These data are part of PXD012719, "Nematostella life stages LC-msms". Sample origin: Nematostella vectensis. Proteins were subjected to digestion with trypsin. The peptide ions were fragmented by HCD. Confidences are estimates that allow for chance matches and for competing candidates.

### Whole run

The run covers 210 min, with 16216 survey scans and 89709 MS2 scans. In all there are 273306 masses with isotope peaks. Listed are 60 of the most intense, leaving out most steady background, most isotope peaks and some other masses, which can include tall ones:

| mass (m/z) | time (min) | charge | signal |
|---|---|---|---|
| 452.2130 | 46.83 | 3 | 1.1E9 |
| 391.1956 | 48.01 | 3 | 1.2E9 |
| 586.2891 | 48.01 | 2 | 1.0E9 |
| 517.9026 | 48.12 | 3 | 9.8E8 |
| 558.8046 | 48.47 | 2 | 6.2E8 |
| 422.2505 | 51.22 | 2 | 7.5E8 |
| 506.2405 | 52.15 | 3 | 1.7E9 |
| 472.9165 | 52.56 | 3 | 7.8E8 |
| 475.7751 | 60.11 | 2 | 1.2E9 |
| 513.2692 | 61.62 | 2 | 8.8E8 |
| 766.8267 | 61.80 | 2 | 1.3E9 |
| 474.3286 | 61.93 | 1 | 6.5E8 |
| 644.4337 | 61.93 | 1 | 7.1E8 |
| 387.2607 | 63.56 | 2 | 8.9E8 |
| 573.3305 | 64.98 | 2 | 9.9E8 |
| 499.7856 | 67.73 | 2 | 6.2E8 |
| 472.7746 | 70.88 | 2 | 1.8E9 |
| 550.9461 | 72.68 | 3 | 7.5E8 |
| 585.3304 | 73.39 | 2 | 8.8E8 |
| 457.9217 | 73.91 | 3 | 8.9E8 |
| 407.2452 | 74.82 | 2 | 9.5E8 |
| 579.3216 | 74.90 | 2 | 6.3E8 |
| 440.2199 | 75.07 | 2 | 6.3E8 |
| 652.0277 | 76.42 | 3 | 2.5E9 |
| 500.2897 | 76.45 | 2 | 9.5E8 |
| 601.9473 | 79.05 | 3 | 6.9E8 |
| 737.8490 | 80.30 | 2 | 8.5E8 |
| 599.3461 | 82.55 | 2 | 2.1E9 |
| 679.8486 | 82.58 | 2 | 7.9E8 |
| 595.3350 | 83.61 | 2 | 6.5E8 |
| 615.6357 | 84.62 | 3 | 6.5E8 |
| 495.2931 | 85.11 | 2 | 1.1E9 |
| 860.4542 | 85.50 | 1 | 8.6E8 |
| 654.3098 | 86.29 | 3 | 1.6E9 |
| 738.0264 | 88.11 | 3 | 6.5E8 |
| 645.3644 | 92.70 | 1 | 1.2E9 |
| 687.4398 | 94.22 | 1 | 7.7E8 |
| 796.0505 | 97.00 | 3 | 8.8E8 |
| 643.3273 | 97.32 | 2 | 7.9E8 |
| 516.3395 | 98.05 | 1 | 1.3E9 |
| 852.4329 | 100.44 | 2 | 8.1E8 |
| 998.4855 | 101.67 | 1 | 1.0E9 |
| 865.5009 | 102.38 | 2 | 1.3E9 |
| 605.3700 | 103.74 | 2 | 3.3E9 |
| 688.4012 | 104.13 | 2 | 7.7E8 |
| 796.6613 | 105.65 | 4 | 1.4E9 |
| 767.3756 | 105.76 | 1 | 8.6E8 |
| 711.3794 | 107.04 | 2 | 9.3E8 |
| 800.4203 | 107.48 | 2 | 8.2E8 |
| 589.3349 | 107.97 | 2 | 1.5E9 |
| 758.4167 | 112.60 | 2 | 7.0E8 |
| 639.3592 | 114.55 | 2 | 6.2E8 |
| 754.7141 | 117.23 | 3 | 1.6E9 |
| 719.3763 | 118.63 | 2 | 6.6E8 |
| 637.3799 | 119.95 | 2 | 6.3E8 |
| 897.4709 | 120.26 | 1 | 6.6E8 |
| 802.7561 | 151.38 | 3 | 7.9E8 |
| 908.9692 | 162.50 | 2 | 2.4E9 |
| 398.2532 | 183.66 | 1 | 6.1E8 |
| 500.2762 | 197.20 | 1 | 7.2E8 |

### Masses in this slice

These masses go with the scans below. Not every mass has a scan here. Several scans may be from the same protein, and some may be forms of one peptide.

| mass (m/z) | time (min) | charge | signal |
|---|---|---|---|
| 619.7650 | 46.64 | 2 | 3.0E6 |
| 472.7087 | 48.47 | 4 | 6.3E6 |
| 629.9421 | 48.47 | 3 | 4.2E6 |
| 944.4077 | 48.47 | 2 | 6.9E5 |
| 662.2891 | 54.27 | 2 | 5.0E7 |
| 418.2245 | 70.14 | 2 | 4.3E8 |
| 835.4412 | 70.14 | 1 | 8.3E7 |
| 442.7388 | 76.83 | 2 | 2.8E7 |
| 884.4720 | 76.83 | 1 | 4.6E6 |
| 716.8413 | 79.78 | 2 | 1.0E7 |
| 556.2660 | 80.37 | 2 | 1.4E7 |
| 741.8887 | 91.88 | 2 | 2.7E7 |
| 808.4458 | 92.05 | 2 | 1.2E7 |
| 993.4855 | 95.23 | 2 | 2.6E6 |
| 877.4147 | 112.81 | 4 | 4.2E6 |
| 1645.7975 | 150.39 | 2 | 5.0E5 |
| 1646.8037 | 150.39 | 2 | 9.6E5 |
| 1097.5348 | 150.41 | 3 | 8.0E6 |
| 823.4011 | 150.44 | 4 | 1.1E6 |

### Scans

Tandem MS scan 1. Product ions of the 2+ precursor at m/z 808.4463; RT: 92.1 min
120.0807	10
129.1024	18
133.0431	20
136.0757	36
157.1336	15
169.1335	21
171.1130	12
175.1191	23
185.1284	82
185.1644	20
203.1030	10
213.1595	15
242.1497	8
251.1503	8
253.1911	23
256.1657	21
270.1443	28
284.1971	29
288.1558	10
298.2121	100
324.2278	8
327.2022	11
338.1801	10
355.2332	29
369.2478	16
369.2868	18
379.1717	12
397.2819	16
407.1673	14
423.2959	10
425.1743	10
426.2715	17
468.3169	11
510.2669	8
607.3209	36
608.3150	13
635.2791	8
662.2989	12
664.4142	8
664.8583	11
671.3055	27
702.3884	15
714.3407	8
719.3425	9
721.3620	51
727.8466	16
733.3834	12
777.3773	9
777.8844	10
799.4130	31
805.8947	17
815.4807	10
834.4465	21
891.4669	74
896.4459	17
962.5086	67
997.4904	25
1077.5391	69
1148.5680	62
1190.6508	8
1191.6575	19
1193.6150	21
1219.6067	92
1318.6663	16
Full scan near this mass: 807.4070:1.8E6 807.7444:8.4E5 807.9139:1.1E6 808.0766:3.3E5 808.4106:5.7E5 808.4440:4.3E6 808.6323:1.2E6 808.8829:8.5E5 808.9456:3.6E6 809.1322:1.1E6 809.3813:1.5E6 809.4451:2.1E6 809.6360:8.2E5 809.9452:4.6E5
Assignments:
y1 +R	175.1191
y2 +Y	338.1801
y4 +AT	510.2669
y5 +P	607.3209
y6 +N	721.3620
y7 +I	834.4465
y8 +G	891.4669
y9 +A	962.5086
y10 +D	1077.5391
y11 +A	1148.5680
y12 +A	1219.6067
y13 +V	1318.6663
b2 +LA	185.1284
b3 +L	298.2121
b4 +V	397.2819
b5 +A	468.3169
a2	157.1336
a4	369.2868
internal VA	171.1130
internal LV-CO	185.1644
internal LV	213.1595
internal VAA	242.1497
internal PAT	270.1443
internal ALV	284.1971
internal ALVA	355.2332
immonium Y	136.0757
Proposed sequence: LALVAADAGINPATYR (99%)

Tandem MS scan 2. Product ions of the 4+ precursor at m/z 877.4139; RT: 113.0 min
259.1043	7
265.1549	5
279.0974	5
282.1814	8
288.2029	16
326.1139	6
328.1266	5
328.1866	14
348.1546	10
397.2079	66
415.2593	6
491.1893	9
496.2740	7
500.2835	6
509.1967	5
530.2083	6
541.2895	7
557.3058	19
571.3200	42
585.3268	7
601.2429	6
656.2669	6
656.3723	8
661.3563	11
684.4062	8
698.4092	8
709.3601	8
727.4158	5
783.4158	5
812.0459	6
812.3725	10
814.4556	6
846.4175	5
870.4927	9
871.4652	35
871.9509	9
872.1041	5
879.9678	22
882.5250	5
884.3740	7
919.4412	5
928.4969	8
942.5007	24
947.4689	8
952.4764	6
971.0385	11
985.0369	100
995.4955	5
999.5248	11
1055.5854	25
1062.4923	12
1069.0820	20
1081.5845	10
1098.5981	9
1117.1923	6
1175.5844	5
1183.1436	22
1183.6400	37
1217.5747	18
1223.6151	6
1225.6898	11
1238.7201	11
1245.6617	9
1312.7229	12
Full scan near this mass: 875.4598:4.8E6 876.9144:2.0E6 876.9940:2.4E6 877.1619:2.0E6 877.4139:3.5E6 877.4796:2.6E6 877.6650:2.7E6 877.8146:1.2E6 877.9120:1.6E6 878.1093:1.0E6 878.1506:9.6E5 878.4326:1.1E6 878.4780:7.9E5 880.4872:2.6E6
Assignments:
y6	709.3601
y7 +H	846.4175
y8 +T	947.4689
y9 +D	1062.4923
y10 +L	1175.5844
y20^2	1217.5747
y20^3	812.0459
Proposed sequence: GVYDDTVALHPPQNFLC(cam)EC(cam)LLDTHSNGIYR with an M+2 precursor (60%)

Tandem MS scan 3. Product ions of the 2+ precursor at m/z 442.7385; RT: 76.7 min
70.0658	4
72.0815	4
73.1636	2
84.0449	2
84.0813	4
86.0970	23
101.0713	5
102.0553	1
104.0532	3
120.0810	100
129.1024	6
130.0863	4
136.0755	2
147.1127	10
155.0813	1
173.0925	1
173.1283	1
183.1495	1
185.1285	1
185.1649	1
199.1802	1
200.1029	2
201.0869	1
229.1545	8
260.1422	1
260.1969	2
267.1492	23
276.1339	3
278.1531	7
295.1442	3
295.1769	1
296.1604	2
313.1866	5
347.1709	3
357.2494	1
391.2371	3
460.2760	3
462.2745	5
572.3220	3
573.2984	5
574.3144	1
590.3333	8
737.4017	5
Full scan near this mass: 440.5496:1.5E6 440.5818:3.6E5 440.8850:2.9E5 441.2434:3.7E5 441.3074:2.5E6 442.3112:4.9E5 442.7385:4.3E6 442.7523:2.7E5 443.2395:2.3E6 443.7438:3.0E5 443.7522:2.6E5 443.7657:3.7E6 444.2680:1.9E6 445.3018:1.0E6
Assignments:
y1 +K	147.1127
y2 +M	278.1531
y3 +L	391.2371
y4 +A	462.2745
y5 +Q	590.3333
y6 +F	737.4017
b2 +FF	295.1442
y1-H2O	129.1024
y1-NH3	130.0863
y2-H2O	260.1422
a2	267.1492
internal AL	185.1285
internal QA	200.1029
internal FQ	276.1339
internal QAL	313.1866
internal FQA	347.1709
immonium Q-NH3	84.0449
immonium K-NH3	84.0813
immonium L/I	86.0970
immonium Q	101.0713
immonium M	104.0532
immonium F	120.0810
Proposed sequence: FFQALMK (99%)

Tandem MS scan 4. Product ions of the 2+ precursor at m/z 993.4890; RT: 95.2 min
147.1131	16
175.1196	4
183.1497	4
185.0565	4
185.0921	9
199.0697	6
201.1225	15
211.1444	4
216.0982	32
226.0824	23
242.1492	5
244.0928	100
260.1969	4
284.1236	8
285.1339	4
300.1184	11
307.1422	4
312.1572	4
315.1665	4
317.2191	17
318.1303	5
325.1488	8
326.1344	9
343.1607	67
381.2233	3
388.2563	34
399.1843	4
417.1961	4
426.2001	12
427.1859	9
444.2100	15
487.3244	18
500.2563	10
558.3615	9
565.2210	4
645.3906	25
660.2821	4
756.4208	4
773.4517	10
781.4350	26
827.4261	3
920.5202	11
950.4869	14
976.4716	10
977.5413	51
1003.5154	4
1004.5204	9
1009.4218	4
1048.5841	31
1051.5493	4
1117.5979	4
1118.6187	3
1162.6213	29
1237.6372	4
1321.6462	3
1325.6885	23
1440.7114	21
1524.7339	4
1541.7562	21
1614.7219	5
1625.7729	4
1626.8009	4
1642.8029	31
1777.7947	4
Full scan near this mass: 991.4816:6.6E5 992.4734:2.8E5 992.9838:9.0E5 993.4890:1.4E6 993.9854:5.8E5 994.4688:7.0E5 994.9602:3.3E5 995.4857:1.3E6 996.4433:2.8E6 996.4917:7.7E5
Assignments:
y1 +K	147.1131
y2 +L	260.1969
y3 +G	317.2191
y4 +A	388.2563
y5 +V	487.3244
y6 +A	558.3615
y7 +S	645.3906
y8 +Q	773.4517
y9 +F	920.5202
y10 +G	977.5413
y11 +A	1048.5841
y12 +N	1162.6213
y13 +Y	1325.6885
y14 +D	1440.7114
y15 +T	1541.7562
y16 +T	1642.8029
b2 +NE	244.0928
b3 +V	343.1607
b4 +T	444.2100
b6 +TD	660.2821
y8-NH3	756.4208
y15-NH3	1524.7339
y16-NH3	1625.7729
b2-H2O	226.0824
b3-H2O	325.1488
b3-NH3	326.1344
b4-H2O	426.2001
b4-NH3	427.1859
a2	216.0982
a3	315.1665
internal VT	201.1225
internal AVA	242.1492
internal TTD-H2O	300.1184
internal TTD	318.1303
internal VTTD	417.1961
Proposed sequence: NEVTTDYNAGFQSAVAGLK with an M+1 precursor (99%)

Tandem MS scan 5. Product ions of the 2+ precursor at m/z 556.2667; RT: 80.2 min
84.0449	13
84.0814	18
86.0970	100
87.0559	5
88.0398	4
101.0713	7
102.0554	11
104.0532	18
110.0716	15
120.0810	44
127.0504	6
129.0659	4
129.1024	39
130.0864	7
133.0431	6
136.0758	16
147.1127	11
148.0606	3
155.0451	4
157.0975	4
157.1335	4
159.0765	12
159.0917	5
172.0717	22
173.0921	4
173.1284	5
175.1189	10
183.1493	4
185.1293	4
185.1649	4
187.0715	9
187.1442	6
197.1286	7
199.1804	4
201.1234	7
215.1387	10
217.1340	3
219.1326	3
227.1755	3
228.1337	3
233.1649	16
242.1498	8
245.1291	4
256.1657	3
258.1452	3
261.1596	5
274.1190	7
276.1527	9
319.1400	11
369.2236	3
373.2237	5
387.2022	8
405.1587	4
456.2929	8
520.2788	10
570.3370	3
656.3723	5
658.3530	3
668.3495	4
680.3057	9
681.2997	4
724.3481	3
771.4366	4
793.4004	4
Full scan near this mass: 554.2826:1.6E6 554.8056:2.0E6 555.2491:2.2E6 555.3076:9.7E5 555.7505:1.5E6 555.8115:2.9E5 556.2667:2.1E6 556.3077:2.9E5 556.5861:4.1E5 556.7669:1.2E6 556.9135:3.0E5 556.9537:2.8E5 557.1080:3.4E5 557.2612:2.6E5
Assignments:
y1 +E	148.0606
y2 +K	276.1527
y4 +PF	520.2788
y5 +C(cam)	680.3057
y6 +I	793.4004
b2 +GN	172.0717
b3 +F	319.1400
y2-H2O	258.1452
b2-NH3	155.0451
internal PFK	373.2237
internal C(cam)PF	405.1587
immonium E-H2O	84.0449
immonium K-NH3	84.0814
immonium L/I	86.0970
immonium N	87.0559
immonium E	102.0554
immonium F	120.0810
immonium C(cam)	133.0431
Proposed sequence: GNFIC(cam)PFKE (99%)

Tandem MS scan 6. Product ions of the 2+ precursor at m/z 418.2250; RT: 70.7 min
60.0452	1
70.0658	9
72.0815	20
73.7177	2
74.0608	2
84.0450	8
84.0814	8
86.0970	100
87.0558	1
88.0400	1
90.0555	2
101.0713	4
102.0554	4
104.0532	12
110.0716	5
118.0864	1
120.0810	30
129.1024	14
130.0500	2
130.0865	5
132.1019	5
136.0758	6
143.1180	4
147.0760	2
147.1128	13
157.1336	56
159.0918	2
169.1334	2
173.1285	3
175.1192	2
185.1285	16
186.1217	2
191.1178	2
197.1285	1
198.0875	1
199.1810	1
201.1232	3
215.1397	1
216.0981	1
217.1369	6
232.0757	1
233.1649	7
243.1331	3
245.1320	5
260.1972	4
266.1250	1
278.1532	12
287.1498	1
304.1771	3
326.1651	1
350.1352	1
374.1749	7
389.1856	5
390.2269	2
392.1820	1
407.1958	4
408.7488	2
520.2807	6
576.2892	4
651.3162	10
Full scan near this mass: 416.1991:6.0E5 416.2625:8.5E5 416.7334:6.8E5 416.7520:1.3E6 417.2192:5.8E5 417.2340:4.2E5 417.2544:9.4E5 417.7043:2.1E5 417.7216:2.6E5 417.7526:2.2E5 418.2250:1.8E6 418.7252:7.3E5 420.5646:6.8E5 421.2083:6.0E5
Assignments:
y1 +K	147.1128
y2 +M	278.1532
y3 +E	407.1958
y4 +L	520.2807
y5 +M	651.3162
y5^2	326.1651
b2 +AL	185.1285
y1-H2O	129.1024
y1-NH3	130.0865
y3-H2O	389.1856
a2	157.1336
internal LE-CO	215.1397
internal LM-CO	217.1369
internal LE	243.1331
internal LM	245.1320
internal MLE	374.1749
immonium E-H2O	84.0450
immonium K-NH3	84.0814
immonium L/I	86.0970
immonium E	102.0554
immonium M	104.0532
Proposed sequence: ALMLEMK (98%)

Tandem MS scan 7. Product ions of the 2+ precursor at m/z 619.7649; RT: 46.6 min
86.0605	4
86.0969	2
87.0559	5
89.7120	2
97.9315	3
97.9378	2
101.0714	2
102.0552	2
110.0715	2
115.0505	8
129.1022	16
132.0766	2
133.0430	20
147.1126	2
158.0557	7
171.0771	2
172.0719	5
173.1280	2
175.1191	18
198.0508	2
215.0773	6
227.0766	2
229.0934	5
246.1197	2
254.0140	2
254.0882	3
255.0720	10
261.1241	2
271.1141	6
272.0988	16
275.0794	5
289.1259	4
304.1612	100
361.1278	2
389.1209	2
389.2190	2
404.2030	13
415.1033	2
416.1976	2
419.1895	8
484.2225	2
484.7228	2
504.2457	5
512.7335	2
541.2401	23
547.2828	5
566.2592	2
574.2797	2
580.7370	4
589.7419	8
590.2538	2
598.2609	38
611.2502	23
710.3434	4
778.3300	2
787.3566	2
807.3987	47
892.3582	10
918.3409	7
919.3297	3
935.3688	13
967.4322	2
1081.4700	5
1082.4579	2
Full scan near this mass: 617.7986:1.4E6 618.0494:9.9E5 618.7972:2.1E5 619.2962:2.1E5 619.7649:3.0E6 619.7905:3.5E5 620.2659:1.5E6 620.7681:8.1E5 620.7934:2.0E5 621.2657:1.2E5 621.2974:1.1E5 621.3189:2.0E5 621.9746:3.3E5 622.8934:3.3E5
Assignments:
y1 +R	175.1191
y2 +E	304.1612
y3 +D	419.1895
y4 +K	547.2828
y5 +Y	710.3434
y6 +P	807.3987
y6^2	404.2030
y7 +C(cam)	967.4322
y7^2	484.2225
y8^2 +G	512.7335
y9 +G	1081.4700
y9^2	541.2401
b1 +(carb)-N	158.0557
b2 +G	215.0773
b3 +G	272.0988
b8	935.3688
b2-NH3	198.0508
b3-H2O	254.0882
b3-NH3	255.0720
b4-NH3	415.1033
b8-NH3	918.3409
precursor-NH3^2	611.2502
internal GG	115.0505
internal PY	261.1241
internal GGC(cam)	275.0794
internal PYK	389.2190
internal PYKD	504.2457
immonium N	87.0559
immonium E	102.0552
immonium C(cam)	133.0430
Proposed sequence: (carb)-NGGC(cam)PYKDER (70%)

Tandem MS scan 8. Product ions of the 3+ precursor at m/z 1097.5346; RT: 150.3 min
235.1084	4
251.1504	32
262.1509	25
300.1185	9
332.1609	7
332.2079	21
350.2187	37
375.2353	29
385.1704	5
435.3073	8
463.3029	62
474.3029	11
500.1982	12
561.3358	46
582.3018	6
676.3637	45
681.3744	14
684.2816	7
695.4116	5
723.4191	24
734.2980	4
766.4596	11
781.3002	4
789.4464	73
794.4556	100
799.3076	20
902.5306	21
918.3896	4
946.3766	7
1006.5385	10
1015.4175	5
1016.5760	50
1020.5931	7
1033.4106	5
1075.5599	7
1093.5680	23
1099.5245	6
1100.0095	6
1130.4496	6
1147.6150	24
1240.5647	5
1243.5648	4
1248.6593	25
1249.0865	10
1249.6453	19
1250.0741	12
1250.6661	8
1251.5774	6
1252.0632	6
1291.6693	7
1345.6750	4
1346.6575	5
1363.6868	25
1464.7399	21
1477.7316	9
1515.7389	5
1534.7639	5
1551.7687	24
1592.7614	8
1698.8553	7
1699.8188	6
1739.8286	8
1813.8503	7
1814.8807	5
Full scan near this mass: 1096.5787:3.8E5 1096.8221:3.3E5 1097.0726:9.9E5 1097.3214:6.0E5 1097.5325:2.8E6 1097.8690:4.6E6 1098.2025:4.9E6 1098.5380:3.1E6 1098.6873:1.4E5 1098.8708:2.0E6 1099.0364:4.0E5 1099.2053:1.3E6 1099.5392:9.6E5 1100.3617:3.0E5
Assignments:
y2 +SR	262.1509
y3 +L	375.2353
y4 +V	474.3029
y5 +S	561.3358
y6 +D	676.3637
y7 +I	789.4464
y8 +I	902.5306
y9 +N	1016.5760
y10 +M	1147.6150
y11 +T	1248.6593
y12 +D	1363.6868
y13 +T	1464.7399
y14 +S	1551.7687
y16 +DF	1813.8503
y20^2	1099.5245
b2 +HL	251.1504
b3 +V	350.2187
b4 +L	463.3029
b6 +PY	723.4191
b7 +A	794.4556
b9 +PD	1006.5385
b10 +S	1093.5680
b12 +PT	1291.6693
b14 +GE	1477.7316
b15 +D	1592.7614
b16 +F	1739.8286
b23^2	1251.5774
y12-H2O	1345.6750
y12-NH3	1346.6575
y23-NH3^2	1240.5647
b3-H2O	332.2079
b10-H2O	1075.5599
a4	435.3073
a7	766.4596
internal YA	235.1084
internal PDS	300.1185
internal PYA	332.1609
internal PTGE	385.1704
internal PTGED	500.1982
Proposed sequence: HLVLPYAPDSPTGEDFSTDTMNIIDSVLSR (99%)

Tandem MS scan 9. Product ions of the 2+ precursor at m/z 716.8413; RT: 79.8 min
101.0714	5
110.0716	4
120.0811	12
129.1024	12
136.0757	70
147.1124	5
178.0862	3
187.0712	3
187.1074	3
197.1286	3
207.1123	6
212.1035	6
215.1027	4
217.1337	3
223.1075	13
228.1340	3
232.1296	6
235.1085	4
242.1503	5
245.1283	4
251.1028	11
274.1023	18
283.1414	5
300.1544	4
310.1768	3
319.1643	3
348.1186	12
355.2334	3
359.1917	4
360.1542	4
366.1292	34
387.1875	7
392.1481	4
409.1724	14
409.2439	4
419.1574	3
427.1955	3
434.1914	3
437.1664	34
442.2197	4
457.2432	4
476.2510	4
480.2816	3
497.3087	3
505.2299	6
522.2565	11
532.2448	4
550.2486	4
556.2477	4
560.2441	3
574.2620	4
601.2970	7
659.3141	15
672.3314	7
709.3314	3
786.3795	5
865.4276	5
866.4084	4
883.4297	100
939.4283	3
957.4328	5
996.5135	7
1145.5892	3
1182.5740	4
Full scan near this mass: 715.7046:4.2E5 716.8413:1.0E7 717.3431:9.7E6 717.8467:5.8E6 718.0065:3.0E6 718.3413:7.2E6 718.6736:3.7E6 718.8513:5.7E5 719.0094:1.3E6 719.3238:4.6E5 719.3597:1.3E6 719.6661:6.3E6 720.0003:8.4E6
Assignments:
y1 +K	147.1124
y2 +Y	310.1768
y3 +F	457.2432
y5 +GS	601.2970
y6 +A	672.3314
y7 +N	786.3795
y8 +P	883.4297
y8^2	442.2197
y9 +I	996.5135
y11 +DA	1182.5740
b2 +YS	251.1028
b3 +D	366.1292
b4 +A	437.1664
b5 +I	550.2486
y1-H2O	129.1024
y8-H2O	865.4276
y8-NH3	866.4084
b3-H2O	348.1186
b4-H2O	419.1574
b5-H2O	532.2448
a2	223.1075
a4	409.1724
a5	522.2565
internal DA	187.0712
internal SF-CO	207.1123
internal PN	212.1035
internal SF	235.1085
internal SDA	274.1023
internal PNA	283.1414
internal DAI	300.1544
internal SDAI	387.1875
internal PNAGS	427.1955
internal PNAGSF	574.2620
immonium F	120.0811
immonium Y	136.0757
Proposed sequence: YSDAIPNAGSFYK (99%)

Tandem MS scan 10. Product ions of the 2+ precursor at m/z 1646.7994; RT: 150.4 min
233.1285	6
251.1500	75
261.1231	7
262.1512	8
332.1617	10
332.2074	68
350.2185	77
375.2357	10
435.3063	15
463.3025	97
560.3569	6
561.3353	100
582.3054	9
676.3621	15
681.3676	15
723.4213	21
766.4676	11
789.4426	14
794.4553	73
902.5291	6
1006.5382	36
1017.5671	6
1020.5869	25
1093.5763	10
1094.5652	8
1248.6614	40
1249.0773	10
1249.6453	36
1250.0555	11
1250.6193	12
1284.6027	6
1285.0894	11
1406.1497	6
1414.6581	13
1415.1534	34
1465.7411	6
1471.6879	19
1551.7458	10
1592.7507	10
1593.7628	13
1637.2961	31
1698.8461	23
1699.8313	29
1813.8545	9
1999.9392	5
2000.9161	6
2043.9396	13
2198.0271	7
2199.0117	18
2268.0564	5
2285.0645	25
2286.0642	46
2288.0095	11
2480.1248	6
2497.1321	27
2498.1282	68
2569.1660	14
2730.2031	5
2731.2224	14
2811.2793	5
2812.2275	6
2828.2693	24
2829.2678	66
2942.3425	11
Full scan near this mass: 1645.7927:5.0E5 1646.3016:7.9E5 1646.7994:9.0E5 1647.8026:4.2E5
Assignments:
y2 +SR	262.1512
y3 +L	375.2357
y5 +SV	561.3353
y6 +D	676.3621
y7 +I	789.4426
y8 +I	902.5291
y9 +N(deam)	1017.5671
y11 +TM	1249.6453
y13 +TD	1465.7411
y15 +FS	1699.8313
y18 +GED	2000.9161
y20 +PT	2199.0117
y21 +S	2286.0642
y23 +PD	2498.1282
y24 +A	2569.1660
y24^2	1285.0894
y26 +PY	2829.2678
y26^2	1415.1534
y27 +L	2942.3425
y27^2	1471.6879
b2 +HL	251.1500
b3 +V	350.2185
b4 +L	463.3025
b5 +P	560.3569
b6 +Y	723.4213
b7 +A	794.4553
b9 +PD	1006.5382
b10 +S	1093.5763
b15	1592.7507
b25	2731.2224
y21-H2O	2268.0564
y23-H2O	2480.1248
y26-H2O	2811.2793
y26-NH3	2812.2275
y26-H2O^2	1406.1497
b3-H2O	332.2074
a4	435.3063
a7	766.4676
precursor-H2O^2	1637.2961
internal PY-CO	233.1285
internal PY	261.1231
internal PYA	332.1617
b15 13C	1593.7628
Proposed sequence: HLVLPYAPDSPTGEDFSTDTMN(deam)IIDSVLSR with an M+1 precursor (85%)

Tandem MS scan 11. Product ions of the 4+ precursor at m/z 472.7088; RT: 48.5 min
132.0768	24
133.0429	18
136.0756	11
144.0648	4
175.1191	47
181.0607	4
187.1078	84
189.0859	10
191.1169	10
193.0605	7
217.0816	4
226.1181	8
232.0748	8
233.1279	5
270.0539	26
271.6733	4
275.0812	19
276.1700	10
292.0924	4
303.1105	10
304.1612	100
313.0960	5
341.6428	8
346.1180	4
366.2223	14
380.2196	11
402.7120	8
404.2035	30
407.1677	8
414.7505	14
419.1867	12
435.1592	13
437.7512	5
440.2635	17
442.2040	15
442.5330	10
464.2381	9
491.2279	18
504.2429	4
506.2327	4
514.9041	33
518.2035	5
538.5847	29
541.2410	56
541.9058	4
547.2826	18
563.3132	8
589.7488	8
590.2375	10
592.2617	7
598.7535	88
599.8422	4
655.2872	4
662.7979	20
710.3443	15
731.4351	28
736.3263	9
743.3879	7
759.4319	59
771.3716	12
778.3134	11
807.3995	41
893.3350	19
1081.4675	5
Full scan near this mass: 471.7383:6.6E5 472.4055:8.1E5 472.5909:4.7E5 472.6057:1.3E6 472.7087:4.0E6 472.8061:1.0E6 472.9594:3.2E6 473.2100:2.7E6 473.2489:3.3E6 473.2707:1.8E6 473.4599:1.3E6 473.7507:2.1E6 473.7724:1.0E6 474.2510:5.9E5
Assignments:
y1 +R	175.1191
y2 +E	304.1612
y3 +D	419.1867
y4 +K	547.2826
y5 +Y	710.3443
y6 +P	807.3995
y6^2	404.2035
y9 +GGC(cam)	1081.4675
y9^2	541.2410
y10^2 +N(deam)	598.7535
y11^2 +K	662.7979
y11^3	442.2040
y12^3 +F	491.2279
y13^3 +A	514.9041
y14^3 +A	538.5847
b2 +NC(cam)	275.0812
b3 +A	346.1180
y10-NH3^2	590.2375
internal C(cam)A	232.0748
internal FK	276.1700
internal C(cam)AA	303.1105
internal PYKD	504.2429
immonium C(cam)	133.0429
immonium Y	136.0756
Proposed sequence: NC(cam)AAFKN(deam)GGC(cam)PYKDER (99%)

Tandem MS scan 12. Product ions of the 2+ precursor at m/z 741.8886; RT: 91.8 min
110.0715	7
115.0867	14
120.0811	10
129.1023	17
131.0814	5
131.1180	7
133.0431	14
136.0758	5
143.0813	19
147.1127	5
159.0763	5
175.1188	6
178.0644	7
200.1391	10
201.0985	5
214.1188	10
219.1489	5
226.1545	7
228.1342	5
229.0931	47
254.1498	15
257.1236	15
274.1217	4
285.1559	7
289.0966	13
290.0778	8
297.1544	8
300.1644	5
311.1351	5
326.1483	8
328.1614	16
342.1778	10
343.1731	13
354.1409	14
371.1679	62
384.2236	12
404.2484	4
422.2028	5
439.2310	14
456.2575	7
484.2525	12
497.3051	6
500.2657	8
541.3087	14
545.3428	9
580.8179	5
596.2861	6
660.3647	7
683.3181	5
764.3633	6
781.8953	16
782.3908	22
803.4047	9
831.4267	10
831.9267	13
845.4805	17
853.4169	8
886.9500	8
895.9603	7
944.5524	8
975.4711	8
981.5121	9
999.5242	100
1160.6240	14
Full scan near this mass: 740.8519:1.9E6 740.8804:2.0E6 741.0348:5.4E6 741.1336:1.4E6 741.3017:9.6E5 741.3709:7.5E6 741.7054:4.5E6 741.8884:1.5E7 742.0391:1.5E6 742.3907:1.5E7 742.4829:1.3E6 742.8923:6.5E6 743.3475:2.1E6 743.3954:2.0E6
Assignments:
y1 +K	147.1127
y4 +SVA	404.2484
y5 +H	541.3087
y7 +FD	803.4047
y9 +PV	999.5242
y9^2	500.2657
b1 +(carb)-V	143.0813
b2 +N	257.1236
b3 +N	371.1679
b4 +I	484.2525
y1-H2O	129.1023
y2-H2O	200.1391
y9-H2O	981.5121
b3-NH3	354.1409
a1	115.0867
a3	343.1731
a4	456.2575
internal NN-CO	201.0985
internal NI	228.1342
internal NN	229.0931
internal NNI	342.1778
internal NNIP	439.2310
internal PVFDH	596.2861
internal PVFDHS	683.3181
immonium H	110.0715
immonium F	120.0811
Proposed sequence: (carb)-VNNIPVFDHSVAK (85%)

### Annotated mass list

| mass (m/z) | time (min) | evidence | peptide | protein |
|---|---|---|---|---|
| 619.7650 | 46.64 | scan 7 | (carb)-NGGC(cam)PYKDER (uncertain) | Uncharacterized protein (A7RQ40), if the peptide is right |
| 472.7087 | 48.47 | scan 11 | NC(cam)AAFKN(deam)GGC(cam)PYKDER | Uncharacterized protein (A7RQ40) |
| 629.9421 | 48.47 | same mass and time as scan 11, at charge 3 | NC(cam)AAFKN(deam)GGC(cam)PYKDER | Uncharacterized protein (A7RQ40) |
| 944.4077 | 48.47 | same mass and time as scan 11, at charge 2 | NC(cam)AAFKN(deam)GGC(cam)PYKDER | Uncharacterized protein (A7RQ40) |
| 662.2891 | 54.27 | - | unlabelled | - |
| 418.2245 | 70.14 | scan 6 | ALMLEMK | Uncharacterized protein (A7RQ40) |
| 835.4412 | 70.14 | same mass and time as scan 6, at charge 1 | ALMLEMK | Uncharacterized protein (A7RQ40) |
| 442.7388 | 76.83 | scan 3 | FFQALMK | Uncharacterized protein (A7RQ40) |
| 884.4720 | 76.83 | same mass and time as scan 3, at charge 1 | FFQALMK | Uncharacterized protein (A7RQ40) |
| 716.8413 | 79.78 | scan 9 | YSDAIPNAGSFYK | Endoglucanase (A7RJE2) |
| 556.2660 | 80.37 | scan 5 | GNFIC(cam)PFKE | Uncharacterized protein (A7RQ40) |
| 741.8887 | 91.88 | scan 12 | (carb)-VNNIPVFDHSVAK | Uncharacterized protein (A7RQ40) |
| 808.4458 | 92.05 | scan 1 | LALVAADAGINPATYR | Endoglucanase (A7RJE2) |
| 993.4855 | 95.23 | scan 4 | NEVTTDYNAGFQSAVAGLK with an M+1 precursor | Endoglucanase (A7RJE2) |
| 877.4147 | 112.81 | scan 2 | GVYDDTVALHPPQNFLC(cam)EC(cam)LLDTHSNGIYR with an M+2 precursor (uncertain) | Uncharacterized protein (A7SH96), if the peptide is right |
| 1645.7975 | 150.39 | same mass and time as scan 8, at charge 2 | HLVLPYAPDSPTGEDFSTDTMNIIDSVLSR | Uncharacterized protein (A7SH96) |
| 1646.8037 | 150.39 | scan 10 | HLVLPYAPDSPTGEDFSTDTMN(deam)IIDSVLSR with an M+1 precursor | Uncharacterized protein (A7SH96) |
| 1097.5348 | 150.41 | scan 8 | HLVLPYAPDSPTGEDFSTDTMNIIDSVLSR | Uncharacterized protein (A7SH96) |
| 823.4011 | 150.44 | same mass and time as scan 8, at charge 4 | HLVLPYAPDSPTGEDFSTDTMNIIDSVLSR | Uncharacterized protein (A7SH96) |

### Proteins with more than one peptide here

- Scans 1, 4 and 9: 3 peptides of Endoglucanase (NEMVEDRAFT_v1g83869, A7RJE2). These scans cover residues 193-205, 314-329 and 412-430 of its 432 residues.
- Scans 3, 5, 6, 11 and 12: 5 peptides of Uncharacterized protein (NEMVEDRAFT_v1g239906, A7RQ40). These scans cover residues 76-91, 107-115, 125-131, 143-149 and 170-182 of its 225 residues. Scan 7 may belong here too.